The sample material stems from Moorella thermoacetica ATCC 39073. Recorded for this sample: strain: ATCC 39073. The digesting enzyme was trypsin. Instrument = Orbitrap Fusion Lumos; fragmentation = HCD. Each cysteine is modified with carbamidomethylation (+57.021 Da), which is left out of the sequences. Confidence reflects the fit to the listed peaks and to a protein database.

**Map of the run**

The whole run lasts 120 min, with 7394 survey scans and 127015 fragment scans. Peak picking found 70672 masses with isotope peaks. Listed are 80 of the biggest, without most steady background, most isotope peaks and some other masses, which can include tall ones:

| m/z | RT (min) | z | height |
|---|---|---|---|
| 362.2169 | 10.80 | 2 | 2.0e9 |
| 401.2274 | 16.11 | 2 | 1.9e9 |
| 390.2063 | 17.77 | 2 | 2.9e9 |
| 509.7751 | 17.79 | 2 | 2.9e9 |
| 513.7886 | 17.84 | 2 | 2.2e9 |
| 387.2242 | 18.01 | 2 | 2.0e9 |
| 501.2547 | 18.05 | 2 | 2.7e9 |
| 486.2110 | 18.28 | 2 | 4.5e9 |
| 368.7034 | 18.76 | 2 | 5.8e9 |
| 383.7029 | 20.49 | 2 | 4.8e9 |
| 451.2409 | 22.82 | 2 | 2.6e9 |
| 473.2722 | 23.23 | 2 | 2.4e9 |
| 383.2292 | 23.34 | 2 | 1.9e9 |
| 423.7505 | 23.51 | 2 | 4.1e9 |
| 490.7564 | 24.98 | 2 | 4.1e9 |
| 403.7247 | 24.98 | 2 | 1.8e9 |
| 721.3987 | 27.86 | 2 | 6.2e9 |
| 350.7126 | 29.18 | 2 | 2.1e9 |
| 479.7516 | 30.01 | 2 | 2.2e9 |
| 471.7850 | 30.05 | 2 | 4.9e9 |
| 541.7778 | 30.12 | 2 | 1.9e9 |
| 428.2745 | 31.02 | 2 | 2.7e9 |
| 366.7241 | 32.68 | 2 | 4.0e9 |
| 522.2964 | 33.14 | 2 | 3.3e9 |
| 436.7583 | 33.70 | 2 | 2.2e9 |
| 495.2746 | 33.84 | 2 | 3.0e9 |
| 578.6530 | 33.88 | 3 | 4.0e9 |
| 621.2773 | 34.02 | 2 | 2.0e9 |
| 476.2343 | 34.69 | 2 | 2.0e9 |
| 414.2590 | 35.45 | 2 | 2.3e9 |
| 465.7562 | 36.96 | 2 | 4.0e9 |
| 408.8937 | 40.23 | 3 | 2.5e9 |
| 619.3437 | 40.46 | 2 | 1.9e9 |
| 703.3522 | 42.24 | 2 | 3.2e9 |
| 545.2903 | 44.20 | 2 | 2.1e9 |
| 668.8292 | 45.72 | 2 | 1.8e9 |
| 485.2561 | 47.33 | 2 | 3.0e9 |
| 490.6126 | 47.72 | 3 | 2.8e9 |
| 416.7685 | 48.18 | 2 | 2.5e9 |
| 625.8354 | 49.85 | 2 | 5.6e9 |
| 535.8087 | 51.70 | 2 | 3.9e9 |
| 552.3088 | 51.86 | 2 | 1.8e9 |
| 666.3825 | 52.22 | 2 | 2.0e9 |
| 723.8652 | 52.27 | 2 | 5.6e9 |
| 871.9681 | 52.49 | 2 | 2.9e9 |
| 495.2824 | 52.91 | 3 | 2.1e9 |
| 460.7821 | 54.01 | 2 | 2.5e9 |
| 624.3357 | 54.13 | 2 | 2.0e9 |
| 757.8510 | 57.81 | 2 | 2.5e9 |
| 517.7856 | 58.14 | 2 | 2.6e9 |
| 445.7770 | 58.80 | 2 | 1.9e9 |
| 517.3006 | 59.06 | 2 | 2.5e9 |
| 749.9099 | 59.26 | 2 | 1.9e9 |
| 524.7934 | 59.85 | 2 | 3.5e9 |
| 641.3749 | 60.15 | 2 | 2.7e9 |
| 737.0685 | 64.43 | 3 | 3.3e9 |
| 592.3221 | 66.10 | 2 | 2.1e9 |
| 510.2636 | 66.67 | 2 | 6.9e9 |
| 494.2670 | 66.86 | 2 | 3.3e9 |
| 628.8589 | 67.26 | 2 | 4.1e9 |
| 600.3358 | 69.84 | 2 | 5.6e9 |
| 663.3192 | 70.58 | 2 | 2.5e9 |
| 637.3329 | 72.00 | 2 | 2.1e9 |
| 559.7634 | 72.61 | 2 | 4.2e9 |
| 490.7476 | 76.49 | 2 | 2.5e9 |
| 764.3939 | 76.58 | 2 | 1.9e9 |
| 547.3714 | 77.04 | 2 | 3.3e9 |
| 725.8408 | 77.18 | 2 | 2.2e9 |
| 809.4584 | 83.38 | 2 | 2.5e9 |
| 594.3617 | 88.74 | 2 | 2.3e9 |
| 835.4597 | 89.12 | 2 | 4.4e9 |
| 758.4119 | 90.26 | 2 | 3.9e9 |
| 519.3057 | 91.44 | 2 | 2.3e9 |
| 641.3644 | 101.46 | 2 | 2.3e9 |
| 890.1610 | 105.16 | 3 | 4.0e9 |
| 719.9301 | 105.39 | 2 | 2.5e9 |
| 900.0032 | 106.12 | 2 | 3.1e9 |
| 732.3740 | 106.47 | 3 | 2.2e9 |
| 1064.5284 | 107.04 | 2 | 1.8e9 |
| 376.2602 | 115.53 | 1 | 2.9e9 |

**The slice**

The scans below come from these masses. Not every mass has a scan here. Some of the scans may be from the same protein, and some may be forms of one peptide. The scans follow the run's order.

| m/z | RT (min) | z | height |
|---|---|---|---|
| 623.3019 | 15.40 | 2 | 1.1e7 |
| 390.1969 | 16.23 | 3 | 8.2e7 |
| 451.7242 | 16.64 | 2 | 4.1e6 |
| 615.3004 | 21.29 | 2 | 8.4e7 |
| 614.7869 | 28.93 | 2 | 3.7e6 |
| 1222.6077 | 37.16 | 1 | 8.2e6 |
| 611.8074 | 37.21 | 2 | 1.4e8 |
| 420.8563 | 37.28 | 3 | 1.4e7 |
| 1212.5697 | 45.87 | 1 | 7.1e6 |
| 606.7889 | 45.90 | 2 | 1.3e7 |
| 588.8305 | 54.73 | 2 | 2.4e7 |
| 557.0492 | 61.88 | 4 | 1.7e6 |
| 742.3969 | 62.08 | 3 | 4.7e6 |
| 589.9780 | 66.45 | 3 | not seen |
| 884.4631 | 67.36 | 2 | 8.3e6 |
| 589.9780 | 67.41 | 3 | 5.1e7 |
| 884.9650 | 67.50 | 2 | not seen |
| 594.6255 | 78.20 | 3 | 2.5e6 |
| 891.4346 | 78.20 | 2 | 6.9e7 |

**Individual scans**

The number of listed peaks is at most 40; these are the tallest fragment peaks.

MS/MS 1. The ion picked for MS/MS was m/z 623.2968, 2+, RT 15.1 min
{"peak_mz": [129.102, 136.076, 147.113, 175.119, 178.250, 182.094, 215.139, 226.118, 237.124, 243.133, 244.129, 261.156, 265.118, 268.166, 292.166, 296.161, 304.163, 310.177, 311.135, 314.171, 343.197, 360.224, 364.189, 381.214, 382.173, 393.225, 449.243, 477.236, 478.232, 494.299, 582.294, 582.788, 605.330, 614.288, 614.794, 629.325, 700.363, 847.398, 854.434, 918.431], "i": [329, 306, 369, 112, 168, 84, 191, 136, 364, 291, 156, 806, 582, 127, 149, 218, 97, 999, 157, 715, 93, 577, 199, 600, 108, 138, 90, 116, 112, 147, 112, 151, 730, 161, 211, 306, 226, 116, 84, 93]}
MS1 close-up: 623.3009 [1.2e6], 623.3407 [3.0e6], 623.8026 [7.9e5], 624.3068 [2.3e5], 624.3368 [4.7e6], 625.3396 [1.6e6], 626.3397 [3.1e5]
Peaks accounted for:
175.119: y1 +R
304.163: y2 +E
629.325: y5 +PVE
700.363: y6 +A
847.398: y7 +M[Oxidation]
918.431: y8 +A
854.434: y8-CH4SO
182.094: b2-H2O
311.135: b3-NH3
382.173: b4-NH3
614.288: p-H2O(2+)
614.794: p-H2O(2+) iso1
Proposed peptide: QAQAM[Oxidation]APVEER, confident
Source protein: 4Fe-4S ferredoxin, iron-sulfur binding protein (Moth_1194, Q2RJ81)

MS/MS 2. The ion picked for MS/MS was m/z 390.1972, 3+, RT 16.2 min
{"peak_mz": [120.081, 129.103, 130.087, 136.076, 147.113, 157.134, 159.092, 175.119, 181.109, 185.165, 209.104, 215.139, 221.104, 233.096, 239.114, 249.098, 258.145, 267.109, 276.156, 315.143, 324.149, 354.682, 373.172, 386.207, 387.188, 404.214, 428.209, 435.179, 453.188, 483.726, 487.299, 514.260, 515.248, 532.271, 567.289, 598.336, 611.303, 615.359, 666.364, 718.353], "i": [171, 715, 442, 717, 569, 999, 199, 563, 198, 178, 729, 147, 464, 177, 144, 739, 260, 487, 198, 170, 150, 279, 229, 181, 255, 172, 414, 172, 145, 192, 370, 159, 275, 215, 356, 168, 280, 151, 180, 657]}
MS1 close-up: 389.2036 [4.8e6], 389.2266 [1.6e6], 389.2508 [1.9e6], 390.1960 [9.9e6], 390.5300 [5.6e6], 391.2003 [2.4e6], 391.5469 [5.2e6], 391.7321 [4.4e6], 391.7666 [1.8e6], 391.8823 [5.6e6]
Peaks accounted for:
147.113: y1 +K
276.156: y2 +E
404.214: y3 +Q
532.271: y4 +Q
718.353: y5 +W
428.209: y6(2+) +H
129.103: y1-H2O
130.087: y1-NH3
258.145: y2-H2O
386.207: y3-H2O
387.188: y3-NH3
514.260: y4-H2O
515.248: y4-NH3
483.726: y7-H2O(2+)
157.134: a2
435.179: EHW-H2O internal
453.188: EHW internal
159.092: immonium W
Proposed peptide: AIEHWQQEK, confident
Source protein: 4Fe-4S ferredoxin, iron-sulfur binding protein (Moth_1194, Q2RJ81)

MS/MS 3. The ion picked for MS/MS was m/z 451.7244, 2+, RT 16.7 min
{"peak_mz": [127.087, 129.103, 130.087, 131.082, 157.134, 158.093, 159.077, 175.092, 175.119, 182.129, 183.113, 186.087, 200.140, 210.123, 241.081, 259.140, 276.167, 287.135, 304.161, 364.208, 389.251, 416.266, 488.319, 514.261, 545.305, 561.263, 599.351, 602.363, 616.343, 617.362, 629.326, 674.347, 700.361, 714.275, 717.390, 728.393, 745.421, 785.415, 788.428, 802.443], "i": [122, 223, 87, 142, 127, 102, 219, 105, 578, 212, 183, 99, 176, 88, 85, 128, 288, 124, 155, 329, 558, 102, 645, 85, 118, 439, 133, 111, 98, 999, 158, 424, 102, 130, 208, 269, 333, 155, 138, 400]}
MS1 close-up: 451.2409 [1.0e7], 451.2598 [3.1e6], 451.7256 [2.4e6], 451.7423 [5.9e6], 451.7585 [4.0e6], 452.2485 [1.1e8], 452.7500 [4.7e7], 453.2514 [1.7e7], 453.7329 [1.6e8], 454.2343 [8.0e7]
Compared with scan 1, this peptide measures about 343.14 Da lighter. Shared peaks include that scan's y1, y2, y5 and y6.
Peaks accounted for:
175.119: y1 +R
304.161: y2 +E
629.326: y5 +PVE
700.361: y6 +A
158.093: y1-NH3
287.135: y2-NH3
514.261: y4-H2O
175.092: a2
Proposed peptide: AMAPVEER, confident
Source protein: 4Fe-4S ferredoxin, iron-sulfur binding protein (Moth_1194, Q2RJ81)

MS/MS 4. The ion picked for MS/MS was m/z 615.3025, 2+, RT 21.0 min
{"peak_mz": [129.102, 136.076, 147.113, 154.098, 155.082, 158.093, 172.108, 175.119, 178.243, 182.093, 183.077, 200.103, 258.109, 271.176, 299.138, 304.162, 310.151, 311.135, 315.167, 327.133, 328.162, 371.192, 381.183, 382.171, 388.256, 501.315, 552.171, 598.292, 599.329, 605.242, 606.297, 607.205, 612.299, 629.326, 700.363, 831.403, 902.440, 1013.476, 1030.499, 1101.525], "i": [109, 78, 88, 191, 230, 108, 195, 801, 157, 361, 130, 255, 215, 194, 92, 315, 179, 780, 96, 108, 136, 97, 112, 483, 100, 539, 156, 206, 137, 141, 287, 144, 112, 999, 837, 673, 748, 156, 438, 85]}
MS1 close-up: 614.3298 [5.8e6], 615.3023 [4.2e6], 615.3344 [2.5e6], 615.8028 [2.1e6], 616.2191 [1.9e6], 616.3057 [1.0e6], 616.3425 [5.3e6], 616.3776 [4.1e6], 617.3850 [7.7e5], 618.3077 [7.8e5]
Compared with scan 1, this peptide measures about 15.99 Da lighter. Recurring here: scan 1's y1, y2, y5 and y6. Moved by the same mass: scan 1's y7 to 831.403, y8 to 902.440.
Peaks accounted for:
175.119: y1 +R
304.162: y2 +E
629.326: y5 +PVE
315.167: y5(2+)
700.363: y6 +A
831.403: y7 +M
902.440: y8 +A
1030.499: y9 +Q
200.103: b2 +QA
328.162: b3 +Q
158.093: y1-NH3
612.299: y5-NH3
1013.476: y9-NH3
182.093: b2-H2O
183.077: b2-NH3
310.151: b3-H2O
311.135: b3-NH3
382.171: b4-NH3
172.108: a2
606.297: p-H2O(2+)
Proposed peptide: QAQAMAPVEER, confident
Source protein: 4Fe-4S ferredoxin, iron-sulfur binding protein (Moth_1194, Q2RJ81)

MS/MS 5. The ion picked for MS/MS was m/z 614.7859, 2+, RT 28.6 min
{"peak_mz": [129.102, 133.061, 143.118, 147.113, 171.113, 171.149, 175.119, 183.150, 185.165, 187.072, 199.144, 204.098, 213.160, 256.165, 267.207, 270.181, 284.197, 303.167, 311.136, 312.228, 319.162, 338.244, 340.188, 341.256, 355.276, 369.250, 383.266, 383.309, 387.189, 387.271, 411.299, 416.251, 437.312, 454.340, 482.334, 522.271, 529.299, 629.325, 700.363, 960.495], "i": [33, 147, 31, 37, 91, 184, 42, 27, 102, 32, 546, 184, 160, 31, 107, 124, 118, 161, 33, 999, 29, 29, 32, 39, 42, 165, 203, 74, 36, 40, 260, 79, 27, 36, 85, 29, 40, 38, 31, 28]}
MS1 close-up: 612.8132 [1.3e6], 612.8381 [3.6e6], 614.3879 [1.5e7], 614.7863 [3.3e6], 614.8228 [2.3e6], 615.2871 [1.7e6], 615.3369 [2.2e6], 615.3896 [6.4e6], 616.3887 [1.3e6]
Compared with scan 1, this peptide measures about 17.02 Da lighter. Recurring here: that scan's y1, y5 and y6.
Peaks accounted for:
175.119: y1 +R
629.325: y5
700.363: y6 +A
311.136: b3 +[Gln->pyro-Glu]-QAQ
Proposed peptide: [Gln->pyro-Glu]-QAQAM[Oxidation]APVEER, probable
Source protein: 4Fe-4S ferredoxin, iron-sulfur binding protein (Moth_1194, Q2RJ81)

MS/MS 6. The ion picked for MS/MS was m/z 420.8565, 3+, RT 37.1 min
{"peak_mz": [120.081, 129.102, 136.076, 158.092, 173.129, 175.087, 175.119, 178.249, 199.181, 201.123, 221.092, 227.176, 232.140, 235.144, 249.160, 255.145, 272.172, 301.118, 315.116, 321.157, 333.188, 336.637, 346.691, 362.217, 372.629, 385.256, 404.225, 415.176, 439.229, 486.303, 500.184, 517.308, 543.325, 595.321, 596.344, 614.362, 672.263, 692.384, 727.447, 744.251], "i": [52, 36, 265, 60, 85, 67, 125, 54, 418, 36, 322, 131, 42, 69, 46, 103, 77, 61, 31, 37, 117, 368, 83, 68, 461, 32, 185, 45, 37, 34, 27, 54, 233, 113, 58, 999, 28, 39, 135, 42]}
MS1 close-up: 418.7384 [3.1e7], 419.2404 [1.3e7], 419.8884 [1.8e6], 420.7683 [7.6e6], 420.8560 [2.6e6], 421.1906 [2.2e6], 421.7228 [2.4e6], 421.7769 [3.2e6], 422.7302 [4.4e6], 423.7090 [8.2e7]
Peaks accounted for:
175.119: y1 +R
232.140: y2 +G
333.188: y3 +T
404.225: y4 +A
517.308: y5 +L
744.251: b6
158.092: y1-NH3
249.160: a2
415.176: p-NH3(3+)
136.076: immonium Y
Proposed peptide: YLQGEDLATGR plus a calcium ion in place of two protons (+37.947 Da), site not determined, likely
Source protein: 4Fe-4S ferredoxin, iron-sulfur binding protein (Moth_1194, Q2RJ81), if the peptide is right

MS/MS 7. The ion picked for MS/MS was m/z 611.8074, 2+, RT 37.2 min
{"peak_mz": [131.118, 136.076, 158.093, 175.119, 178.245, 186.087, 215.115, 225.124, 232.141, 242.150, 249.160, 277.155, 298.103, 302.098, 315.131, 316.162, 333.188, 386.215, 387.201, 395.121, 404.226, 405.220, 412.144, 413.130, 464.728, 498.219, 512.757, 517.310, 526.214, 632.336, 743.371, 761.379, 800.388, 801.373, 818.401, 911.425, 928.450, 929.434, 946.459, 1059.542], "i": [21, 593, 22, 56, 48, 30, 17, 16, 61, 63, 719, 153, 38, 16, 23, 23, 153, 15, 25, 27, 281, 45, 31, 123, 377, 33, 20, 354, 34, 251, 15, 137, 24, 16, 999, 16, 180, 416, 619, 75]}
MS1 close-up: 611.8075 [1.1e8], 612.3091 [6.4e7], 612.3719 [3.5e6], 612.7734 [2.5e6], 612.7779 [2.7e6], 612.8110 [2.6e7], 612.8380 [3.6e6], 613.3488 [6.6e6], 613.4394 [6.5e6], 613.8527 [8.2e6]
Peaks accounted for:
175.119: y1 +R
232.141: y2 +G
333.188: y3 +T
404.226: y4 +A
517.310: y5 +L
632.336: y6 +D
761.379: y7 +E
818.401: y8 +G
946.459: y9 +Q
1059.542: y10 +L
277.155: b2 +YL
158.093: y1-NH3
215.115: y2-NH3
316.162: y3-NH3
386.215: y4-H2O
743.371: y7-H2O
800.388: y8-H2O
928.450: y9-H2O
929.434: y9-NH3
464.728: y9-H2O(2+)
387.201: b3-H2O
801.373: b7-H2O
249.160: a2
186.087: QG internal
242.150: LQ internal
302.098: GED internal
315.131: QGE internal
136.076: immonium Y
Proposed peptide: YLQGEDLATGR, confident
Source protein: 4Fe-4S ferredoxin, iron-sulfur binding protein (Moth_1194, Q2RJ81)

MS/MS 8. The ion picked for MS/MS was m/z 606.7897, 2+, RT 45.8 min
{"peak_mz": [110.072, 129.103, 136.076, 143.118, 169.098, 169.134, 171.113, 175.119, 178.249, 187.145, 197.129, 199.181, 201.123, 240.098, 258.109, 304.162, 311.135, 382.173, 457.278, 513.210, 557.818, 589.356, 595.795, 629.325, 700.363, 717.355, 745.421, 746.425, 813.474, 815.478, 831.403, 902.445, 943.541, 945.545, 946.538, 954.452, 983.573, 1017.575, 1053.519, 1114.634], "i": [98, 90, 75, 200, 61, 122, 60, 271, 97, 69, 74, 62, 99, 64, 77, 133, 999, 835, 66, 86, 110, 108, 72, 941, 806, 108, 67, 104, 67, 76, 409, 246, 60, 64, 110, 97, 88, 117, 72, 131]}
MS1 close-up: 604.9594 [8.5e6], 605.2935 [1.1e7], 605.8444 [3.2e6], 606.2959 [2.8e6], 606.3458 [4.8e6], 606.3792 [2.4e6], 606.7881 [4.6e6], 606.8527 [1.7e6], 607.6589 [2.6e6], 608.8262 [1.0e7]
Relative to scan 5, this peptide measures about 15.99 Da lighter. Recurring here: scan 5's b3, y1, y5 and y6.
Peaks accounted for:
175.119: y1 +R
304.162: y2 +E
629.325: y5 +PVE
700.363: y6 +A
831.403: y7 +M
902.445: y8 +A
311.135: b3 +[Gln->pyro-Glu]-QAQ
382.173: b4 +A
513.210: b5 +M
169.098: AP internal
169.134: PV-CO internal
197.129: PV internal
Proposed peptide: [Gln->pyro-Glu]-QAQAMAPVEER, confident
Source protein: 4Fe-4S ferredoxin, iron-sulfur binding protein (Moth_1194, Q2RJ81)

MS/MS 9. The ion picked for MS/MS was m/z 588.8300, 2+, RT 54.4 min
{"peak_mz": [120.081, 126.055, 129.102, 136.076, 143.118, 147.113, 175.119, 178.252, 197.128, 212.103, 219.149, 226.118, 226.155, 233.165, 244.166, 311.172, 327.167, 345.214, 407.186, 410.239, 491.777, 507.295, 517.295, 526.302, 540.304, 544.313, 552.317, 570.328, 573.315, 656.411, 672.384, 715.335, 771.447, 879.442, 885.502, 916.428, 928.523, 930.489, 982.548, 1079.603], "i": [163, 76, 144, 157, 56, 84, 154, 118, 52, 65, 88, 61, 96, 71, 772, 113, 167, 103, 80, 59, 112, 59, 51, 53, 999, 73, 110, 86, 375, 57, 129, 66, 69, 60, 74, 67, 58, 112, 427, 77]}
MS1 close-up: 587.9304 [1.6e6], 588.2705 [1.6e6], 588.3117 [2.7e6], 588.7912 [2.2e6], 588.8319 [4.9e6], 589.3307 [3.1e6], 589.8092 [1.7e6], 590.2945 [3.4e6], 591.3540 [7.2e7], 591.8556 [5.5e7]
Peaks accounted for:
175.119: y1 +R
573.315: y5
672.384: y6 +V
771.447: y7 +V
885.502: y8 +N
982.548: y9 +P
491.777: y9(2+)
1079.603: y10 +P
540.304: y10(2+)
197.128: VP internal
212.103: PN internal
311.172: PNV internal
410.239: PNVV internal
507.295: PPNVV internal
120.081: immonium F
Proposed peptide: PPPNVVPFPGR, confident
Source protein: 4Fe-4S ferredoxin, iron-sulfur binding protein (Moth_1194, Q2RJ81)

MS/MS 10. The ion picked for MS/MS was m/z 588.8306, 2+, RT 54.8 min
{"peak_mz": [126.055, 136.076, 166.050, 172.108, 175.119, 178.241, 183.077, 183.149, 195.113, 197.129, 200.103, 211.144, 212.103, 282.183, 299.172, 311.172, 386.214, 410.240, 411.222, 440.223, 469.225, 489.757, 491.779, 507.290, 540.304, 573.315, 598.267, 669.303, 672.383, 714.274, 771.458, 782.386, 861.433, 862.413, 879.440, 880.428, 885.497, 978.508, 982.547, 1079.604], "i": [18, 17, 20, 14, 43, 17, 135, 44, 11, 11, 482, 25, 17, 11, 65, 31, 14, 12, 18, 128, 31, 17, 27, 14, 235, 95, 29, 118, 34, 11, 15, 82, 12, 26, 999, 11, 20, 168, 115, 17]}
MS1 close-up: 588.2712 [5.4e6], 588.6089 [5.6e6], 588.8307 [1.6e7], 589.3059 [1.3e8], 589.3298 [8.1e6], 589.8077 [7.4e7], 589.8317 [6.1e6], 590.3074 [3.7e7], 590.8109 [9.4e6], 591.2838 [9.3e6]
Same precursor as scan 9 and at about the same time. The peaks in common include that scan's y5, y6, y7, y8, y9, y9(2+), y10 and y10(2+).
Peaks accounted for:
175.119: y1 +R
573.315: y5
672.383: y6 +V
771.458: y7 +V
885.497: y8 +N
982.547: y9 +P
491.779: y9(2+)
1079.604: y10 +P
540.304: y10(2+)
195.113: b2 +PP
Proposed peptide: PPPNVVPFPGR, confident
Source protein: 4Fe-4S ferredoxin, iron-sulfur binding protein (Moth_1194, Q2RJ81)

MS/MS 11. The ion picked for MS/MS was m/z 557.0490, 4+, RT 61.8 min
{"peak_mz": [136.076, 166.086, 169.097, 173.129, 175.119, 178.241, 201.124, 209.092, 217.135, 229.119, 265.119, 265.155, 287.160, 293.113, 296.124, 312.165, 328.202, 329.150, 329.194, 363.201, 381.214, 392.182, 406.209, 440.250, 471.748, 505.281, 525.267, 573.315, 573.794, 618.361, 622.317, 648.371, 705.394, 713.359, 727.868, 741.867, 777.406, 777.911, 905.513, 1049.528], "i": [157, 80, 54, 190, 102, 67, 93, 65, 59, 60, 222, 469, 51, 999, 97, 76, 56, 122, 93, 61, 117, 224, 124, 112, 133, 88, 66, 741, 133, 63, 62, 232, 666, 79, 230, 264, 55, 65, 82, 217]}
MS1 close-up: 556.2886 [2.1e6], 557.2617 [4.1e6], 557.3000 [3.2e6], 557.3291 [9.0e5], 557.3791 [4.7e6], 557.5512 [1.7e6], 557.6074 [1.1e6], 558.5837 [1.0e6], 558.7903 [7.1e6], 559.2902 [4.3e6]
Peaks accounted for:
175.119: y1 +R
329.194: y3 +PG
573.315: y5 +PF
287.160: y5(2+)
201.124: b2 +SL
1049.528: b9
525.267: b9(2+)
573.794: b10(2+) +P
622.317: b11(2+) +P
727.868: b13(2+) +PN
777.406: b14(2+) +V
312.165: y3-NH3
440.250: b4-H2O
173.129: a2
406.209: PPPN internal
505.281: PPPNV internal
777.911: b14(2+) iso1
Proposed peptide: SLEKEPHLDPPPNVVPFPGR, probable
Source protein: 4Fe-4S ferredoxin, iron-sulfur binding protein (Moth_1194, Q2RJ81)

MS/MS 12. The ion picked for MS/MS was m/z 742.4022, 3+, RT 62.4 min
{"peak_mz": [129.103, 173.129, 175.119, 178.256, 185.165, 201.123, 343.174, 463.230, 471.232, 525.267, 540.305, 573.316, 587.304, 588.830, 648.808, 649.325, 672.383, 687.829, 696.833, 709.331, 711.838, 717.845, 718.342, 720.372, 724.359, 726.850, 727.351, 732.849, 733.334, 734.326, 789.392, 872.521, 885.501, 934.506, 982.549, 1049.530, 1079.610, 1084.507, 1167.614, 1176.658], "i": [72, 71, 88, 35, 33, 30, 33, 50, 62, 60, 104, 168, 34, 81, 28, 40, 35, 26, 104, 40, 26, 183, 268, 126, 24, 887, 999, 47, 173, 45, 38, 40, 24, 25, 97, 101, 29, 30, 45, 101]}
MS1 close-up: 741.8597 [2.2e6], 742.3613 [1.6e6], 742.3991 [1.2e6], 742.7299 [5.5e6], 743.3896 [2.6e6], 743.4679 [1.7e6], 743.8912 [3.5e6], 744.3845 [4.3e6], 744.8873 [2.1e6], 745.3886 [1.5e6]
Same neutral mass as scan 11, at another charge. Recurring here: scan 11's b2, b9, b9(2+), y1 and y5.
Peaks accounted for:
175.119: y1 +R
573.316: y5
672.383: y6 +V
885.501: y8 +NV
982.549: y9 +P
1079.610: y10 +P
540.305: y10(2+)
1176.658: y11 +P
588.830: y11(2+)
201.123: b2 +SL
587.304: b5 +EKE
934.506: b8 +PHL
1049.530: b9 +D
525.267: b9(2+)
173.129: a2
463.230: PHLD internal
Proposed peptide: SLEKEPHLDPPPNVVPFPGR, probable
Source protein: 4Fe-4S ferredoxin, iron-sulfur binding protein (Moth_1194, Q2RJ81)

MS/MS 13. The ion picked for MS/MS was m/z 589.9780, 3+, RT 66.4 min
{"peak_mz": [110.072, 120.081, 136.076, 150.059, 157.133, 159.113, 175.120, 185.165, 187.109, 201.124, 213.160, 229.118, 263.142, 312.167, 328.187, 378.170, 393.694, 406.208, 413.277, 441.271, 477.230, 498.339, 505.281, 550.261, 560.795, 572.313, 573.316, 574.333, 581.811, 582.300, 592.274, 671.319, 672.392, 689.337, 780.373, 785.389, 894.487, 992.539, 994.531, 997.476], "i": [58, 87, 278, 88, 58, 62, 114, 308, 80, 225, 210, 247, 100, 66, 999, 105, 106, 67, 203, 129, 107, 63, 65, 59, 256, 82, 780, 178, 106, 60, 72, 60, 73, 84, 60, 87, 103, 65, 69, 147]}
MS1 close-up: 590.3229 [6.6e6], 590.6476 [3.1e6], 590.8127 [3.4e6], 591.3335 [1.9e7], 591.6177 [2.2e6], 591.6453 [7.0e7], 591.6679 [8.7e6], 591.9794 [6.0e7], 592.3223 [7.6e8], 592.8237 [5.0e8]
Compared with scan 11, the neutral mass is about 457.25 Da lighter. Recurring here: that scan's y1 and y5. Shifted by that mass, divided by the ion's charge: that scan's b9 to 592.274 (b5 here), b11(2+) to 393.694 (b7(2+) here).
Peaks accounted for:
175.120: y1 +R
573.316: y5
672.392: y6 +V
592.274: b5
393.694: b7(2+) +PP
997.476: b9 +PN
312.167: y3-NH3
328.187: y6-NH3(2+)
671.319: b6-H2O
201.124: LD-CO internal
229.118: LD internal
406.208: PPPN internal
505.281: PPPNV internal
110.072: immonium H
120.081: immonium F
Proposed peptide: EPHLDPPPNVVPFPGR, probable
Source protein: 4Fe-4S ferredoxin, iron-sulfur binding protein (Moth_1194, Q2RJ81)

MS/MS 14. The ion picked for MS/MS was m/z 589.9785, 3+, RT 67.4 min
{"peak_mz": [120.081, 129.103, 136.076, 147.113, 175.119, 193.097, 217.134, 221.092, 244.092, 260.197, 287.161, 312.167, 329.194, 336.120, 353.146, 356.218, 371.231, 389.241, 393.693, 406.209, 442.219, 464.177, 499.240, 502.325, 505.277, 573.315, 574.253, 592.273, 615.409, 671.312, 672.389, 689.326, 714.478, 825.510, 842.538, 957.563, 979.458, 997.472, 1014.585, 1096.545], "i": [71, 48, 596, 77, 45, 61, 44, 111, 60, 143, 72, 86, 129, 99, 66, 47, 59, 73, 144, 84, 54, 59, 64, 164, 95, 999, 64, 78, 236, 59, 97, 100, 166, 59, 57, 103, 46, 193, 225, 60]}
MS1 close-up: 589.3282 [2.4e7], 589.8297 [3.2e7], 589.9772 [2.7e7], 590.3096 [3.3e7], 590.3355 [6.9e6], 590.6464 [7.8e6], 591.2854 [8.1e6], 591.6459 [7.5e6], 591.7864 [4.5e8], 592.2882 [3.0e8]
Same precursor as scan 13. The peaks in common include that scan's b5, b7(2+), b9, y1, y5 and y6.
Peaks accounted for:
175.119: y1 +R
329.194: y3 +PG
573.315: y5 +PF
287.161: y5(2+)
672.389: y6 +V
592.273: b5
689.326: b6 +P
393.693: b7(2+) +P
442.219: b8(2+) +P
997.472: b9 +N
499.240: b9(2+)
1096.545: b10 +V
312.167: y3-NH3
671.312: b6-H2O
979.458: b9-H2O
406.209: PPPN internal
505.277: PPPNV internal
120.081: immonium F
Proposed peptide: EPHLDPPPNVVPFPGR, confident
Source protein: 4Fe-4S ferredoxin, iron-sulfur binding protein (Moth_1194, Q2RJ81)
Apparently also in the isolation window: YGDQVILELK/2 at m/z 589.33, with y1 147.113, b2 221.092, y2 260.197, b3 336.120, y3 389.241, b4 464.177, y4 502.325, y5 615.409, y6 714.478, y7 842.538, y8 957.563, y9 1014.585

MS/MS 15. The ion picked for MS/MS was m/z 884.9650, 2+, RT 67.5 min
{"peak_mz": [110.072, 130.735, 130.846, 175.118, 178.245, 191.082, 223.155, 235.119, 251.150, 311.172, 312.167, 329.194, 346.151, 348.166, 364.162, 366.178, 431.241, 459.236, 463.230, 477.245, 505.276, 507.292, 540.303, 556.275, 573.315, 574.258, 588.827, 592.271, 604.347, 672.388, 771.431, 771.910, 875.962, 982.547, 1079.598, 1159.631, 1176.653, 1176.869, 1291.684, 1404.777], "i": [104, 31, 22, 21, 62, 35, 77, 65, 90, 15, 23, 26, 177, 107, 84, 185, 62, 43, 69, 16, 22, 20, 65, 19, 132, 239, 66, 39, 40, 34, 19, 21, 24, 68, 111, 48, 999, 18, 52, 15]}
Peaks accounted for:
175.118: y1 +R
329.194: y3 +PG
573.315: y5 +PF
672.388: y6 +V
982.547: y9 +PNV
1079.598: y10 +P
540.303: y10(2+)
1176.653: y11 +P
588.827: y11(2+)
1291.684: y12 +D
1404.777: y13 +L
364.162: b3 +EPH
477.245: b4 +L
592.271: b5 +D
312.167: y3-NH3
1159.631: y11-NH3
346.151: b3-H2O
459.236: b4-H2O
574.258: b5-H2O
875.962: p-NH3(2+)
223.155: HL-CO internal
235.119: PH internal
251.150: HL internal
311.172: PNV internal
366.178: HLD internal
463.230: PHLD internal
505.276: PPPNV internal
507.292: PPNVV internal
604.347: PPPNVV internal
110.072: immonium H
Proposed peptide: EPHLDPPPNVVPFPGR as its M+1 isotope, confident
Source protein: 4Fe-4S ferredoxin, iron-sulfur binding protein (Moth_1194, Q2RJ81)

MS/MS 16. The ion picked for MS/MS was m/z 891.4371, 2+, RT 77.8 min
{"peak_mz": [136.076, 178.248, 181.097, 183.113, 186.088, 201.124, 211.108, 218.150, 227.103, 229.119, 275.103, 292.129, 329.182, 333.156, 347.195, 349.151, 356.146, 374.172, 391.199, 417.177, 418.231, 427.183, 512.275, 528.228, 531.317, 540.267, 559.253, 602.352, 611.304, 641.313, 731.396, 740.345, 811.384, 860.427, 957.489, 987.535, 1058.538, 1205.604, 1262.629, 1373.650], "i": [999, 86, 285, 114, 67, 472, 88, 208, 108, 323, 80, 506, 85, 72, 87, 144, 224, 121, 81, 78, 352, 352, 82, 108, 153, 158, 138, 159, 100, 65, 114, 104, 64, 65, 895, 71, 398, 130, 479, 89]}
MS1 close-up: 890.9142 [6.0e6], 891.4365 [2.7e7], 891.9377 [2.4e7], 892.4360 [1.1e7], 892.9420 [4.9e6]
Peaks accounted for:
218.150: y2 +AK
347.195: y3 +E
418.231: y4 +A
531.317: y5 +I
602.352: y6 +A
731.396: y7 +E
957.489: y9 +PE
1058.538: y10 +T
1205.604: y11 +F
1262.629: y12 +G
229.119: b2 +EV
329.182: y3-H2O
1373.650: y13-NH3
211.108: b2-H2O
374.172: b3-H2O
559.253: b5-H2O
201.124: a2
186.088: QG internal
227.103: PE internal
292.129: YQ internal
333.156: QGF internal
349.151: YQG internal
356.146: PEE internal
391.199: VYQ internal
427.183: PEEA internal
540.267: PEEAI internal
611.304: PEEAIA internal
136.076: immonium Y
Proposed peptide: EVYQGFTPEEAIAEAK, confident
Source protein: 4Fe-4S ferredoxin, iron-sulfur binding protein (Moth_1194, Q2RJ81)

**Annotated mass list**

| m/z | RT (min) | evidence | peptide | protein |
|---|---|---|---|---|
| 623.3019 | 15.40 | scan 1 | QAQAM[Oxidation]APVEER | 4Fe-4S ferredoxin, iron-sulfur binding protein (Q2RJ81) |
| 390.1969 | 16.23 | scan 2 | AIEHWQQEK | 4Fe-4S ferredoxin, iron-sulfur binding protein (Q2RJ81) |
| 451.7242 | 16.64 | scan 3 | AMAPVEER | 4Fe-4S ferredoxin, iron-sulfur binding protein (Q2RJ81) |
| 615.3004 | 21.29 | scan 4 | QAQAMAPVEER | 4Fe-4S ferredoxin, iron-sulfur binding protein (Q2RJ81) |
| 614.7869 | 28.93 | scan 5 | [Gln->pyro-Glu]-QAQAM[Oxidation]APVEER | 4Fe-4S ferredoxin, iron-sulfur binding protein (Q2RJ81) |
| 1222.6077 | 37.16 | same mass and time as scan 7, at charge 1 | YLQGEDLATGR | 4Fe-4S ferredoxin, iron-sulfur binding protein (Q2RJ81) |
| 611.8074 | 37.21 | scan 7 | YLQGEDLATGR | 4Fe-4S ferredoxin, iron-sulfur binding protein (Q2RJ81) |
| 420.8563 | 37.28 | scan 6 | YLQGEDLATGR, carrying a calcium ion in place of two protons (+37.947 Da) at an undetermined site (uncertain) | 4Fe-4S ferredoxin, iron-sulfur binding protein (Q2RJ81), if the peptide is right |
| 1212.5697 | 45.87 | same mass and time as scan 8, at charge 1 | [Gln->pyro-Glu]-QAQAMAPVEER | 4Fe-4S ferredoxin, iron-sulfur binding protein (Q2RJ81) |
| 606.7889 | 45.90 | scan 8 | [Gln->pyro-Glu]-QAQAMAPVEER | 4Fe-4S ferredoxin, iron-sulfur binding protein (Q2RJ81) |
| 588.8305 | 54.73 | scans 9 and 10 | PPPNVVPFPGR | 4Fe-4S ferredoxin, iron-sulfur binding protein (Q2RJ81) |
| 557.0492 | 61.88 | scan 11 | SLEKEPHLDPPPNVVPFPGR | 4Fe-4S ferredoxin, iron-sulfur binding protein (Q2RJ81) |
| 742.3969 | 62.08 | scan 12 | SLEKEPHLDPPPNVVPFPGR | 4Fe-4S ferredoxin, iron-sulfur binding protein (Q2RJ81) |
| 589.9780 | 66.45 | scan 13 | EPHLDPPPNVVPFPGR | 4Fe-4S ferredoxin, iron-sulfur binding protein (Q2RJ81) |
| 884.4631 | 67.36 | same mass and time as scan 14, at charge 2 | EPHLDPPPNVVPFPGR | 4Fe-4S ferredoxin, iron-sulfur binding protein (Q2RJ81) |
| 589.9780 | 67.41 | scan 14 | EPHLDPPPNVVPFPGR | 4Fe-4S ferredoxin, iron-sulfur binding protein (Q2RJ81) |
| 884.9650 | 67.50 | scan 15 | EPHLDPPPNVVPFPGR as its M+1 isotope | 4Fe-4S ferredoxin, iron-sulfur binding protein (Q2RJ81) |
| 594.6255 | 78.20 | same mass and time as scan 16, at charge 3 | EVYQGFTPEEAIAEAK | 4Fe-4S ferredoxin, iron-sulfur binding protein (Q2RJ81) |
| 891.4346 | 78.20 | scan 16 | EVYQGFTPEEAIAEAK | 4Fe-4S ferredoxin, iron-sulfur binding protein (Q2RJ81) |

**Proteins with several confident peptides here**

- Scans 1, 2, 3, 4, 5, 7, 8, 9, 10, 11, 12, 13, 14, 15 and 16: 8 peptides of 4Fe-4S ferredoxin, iron-sulfur binding protein (Moth_1194, Q2RJ81). These scans cover residues 562-592, 594-604, 610-625 and 647-655 of its 1487 residues. Scan 6 may belong here too.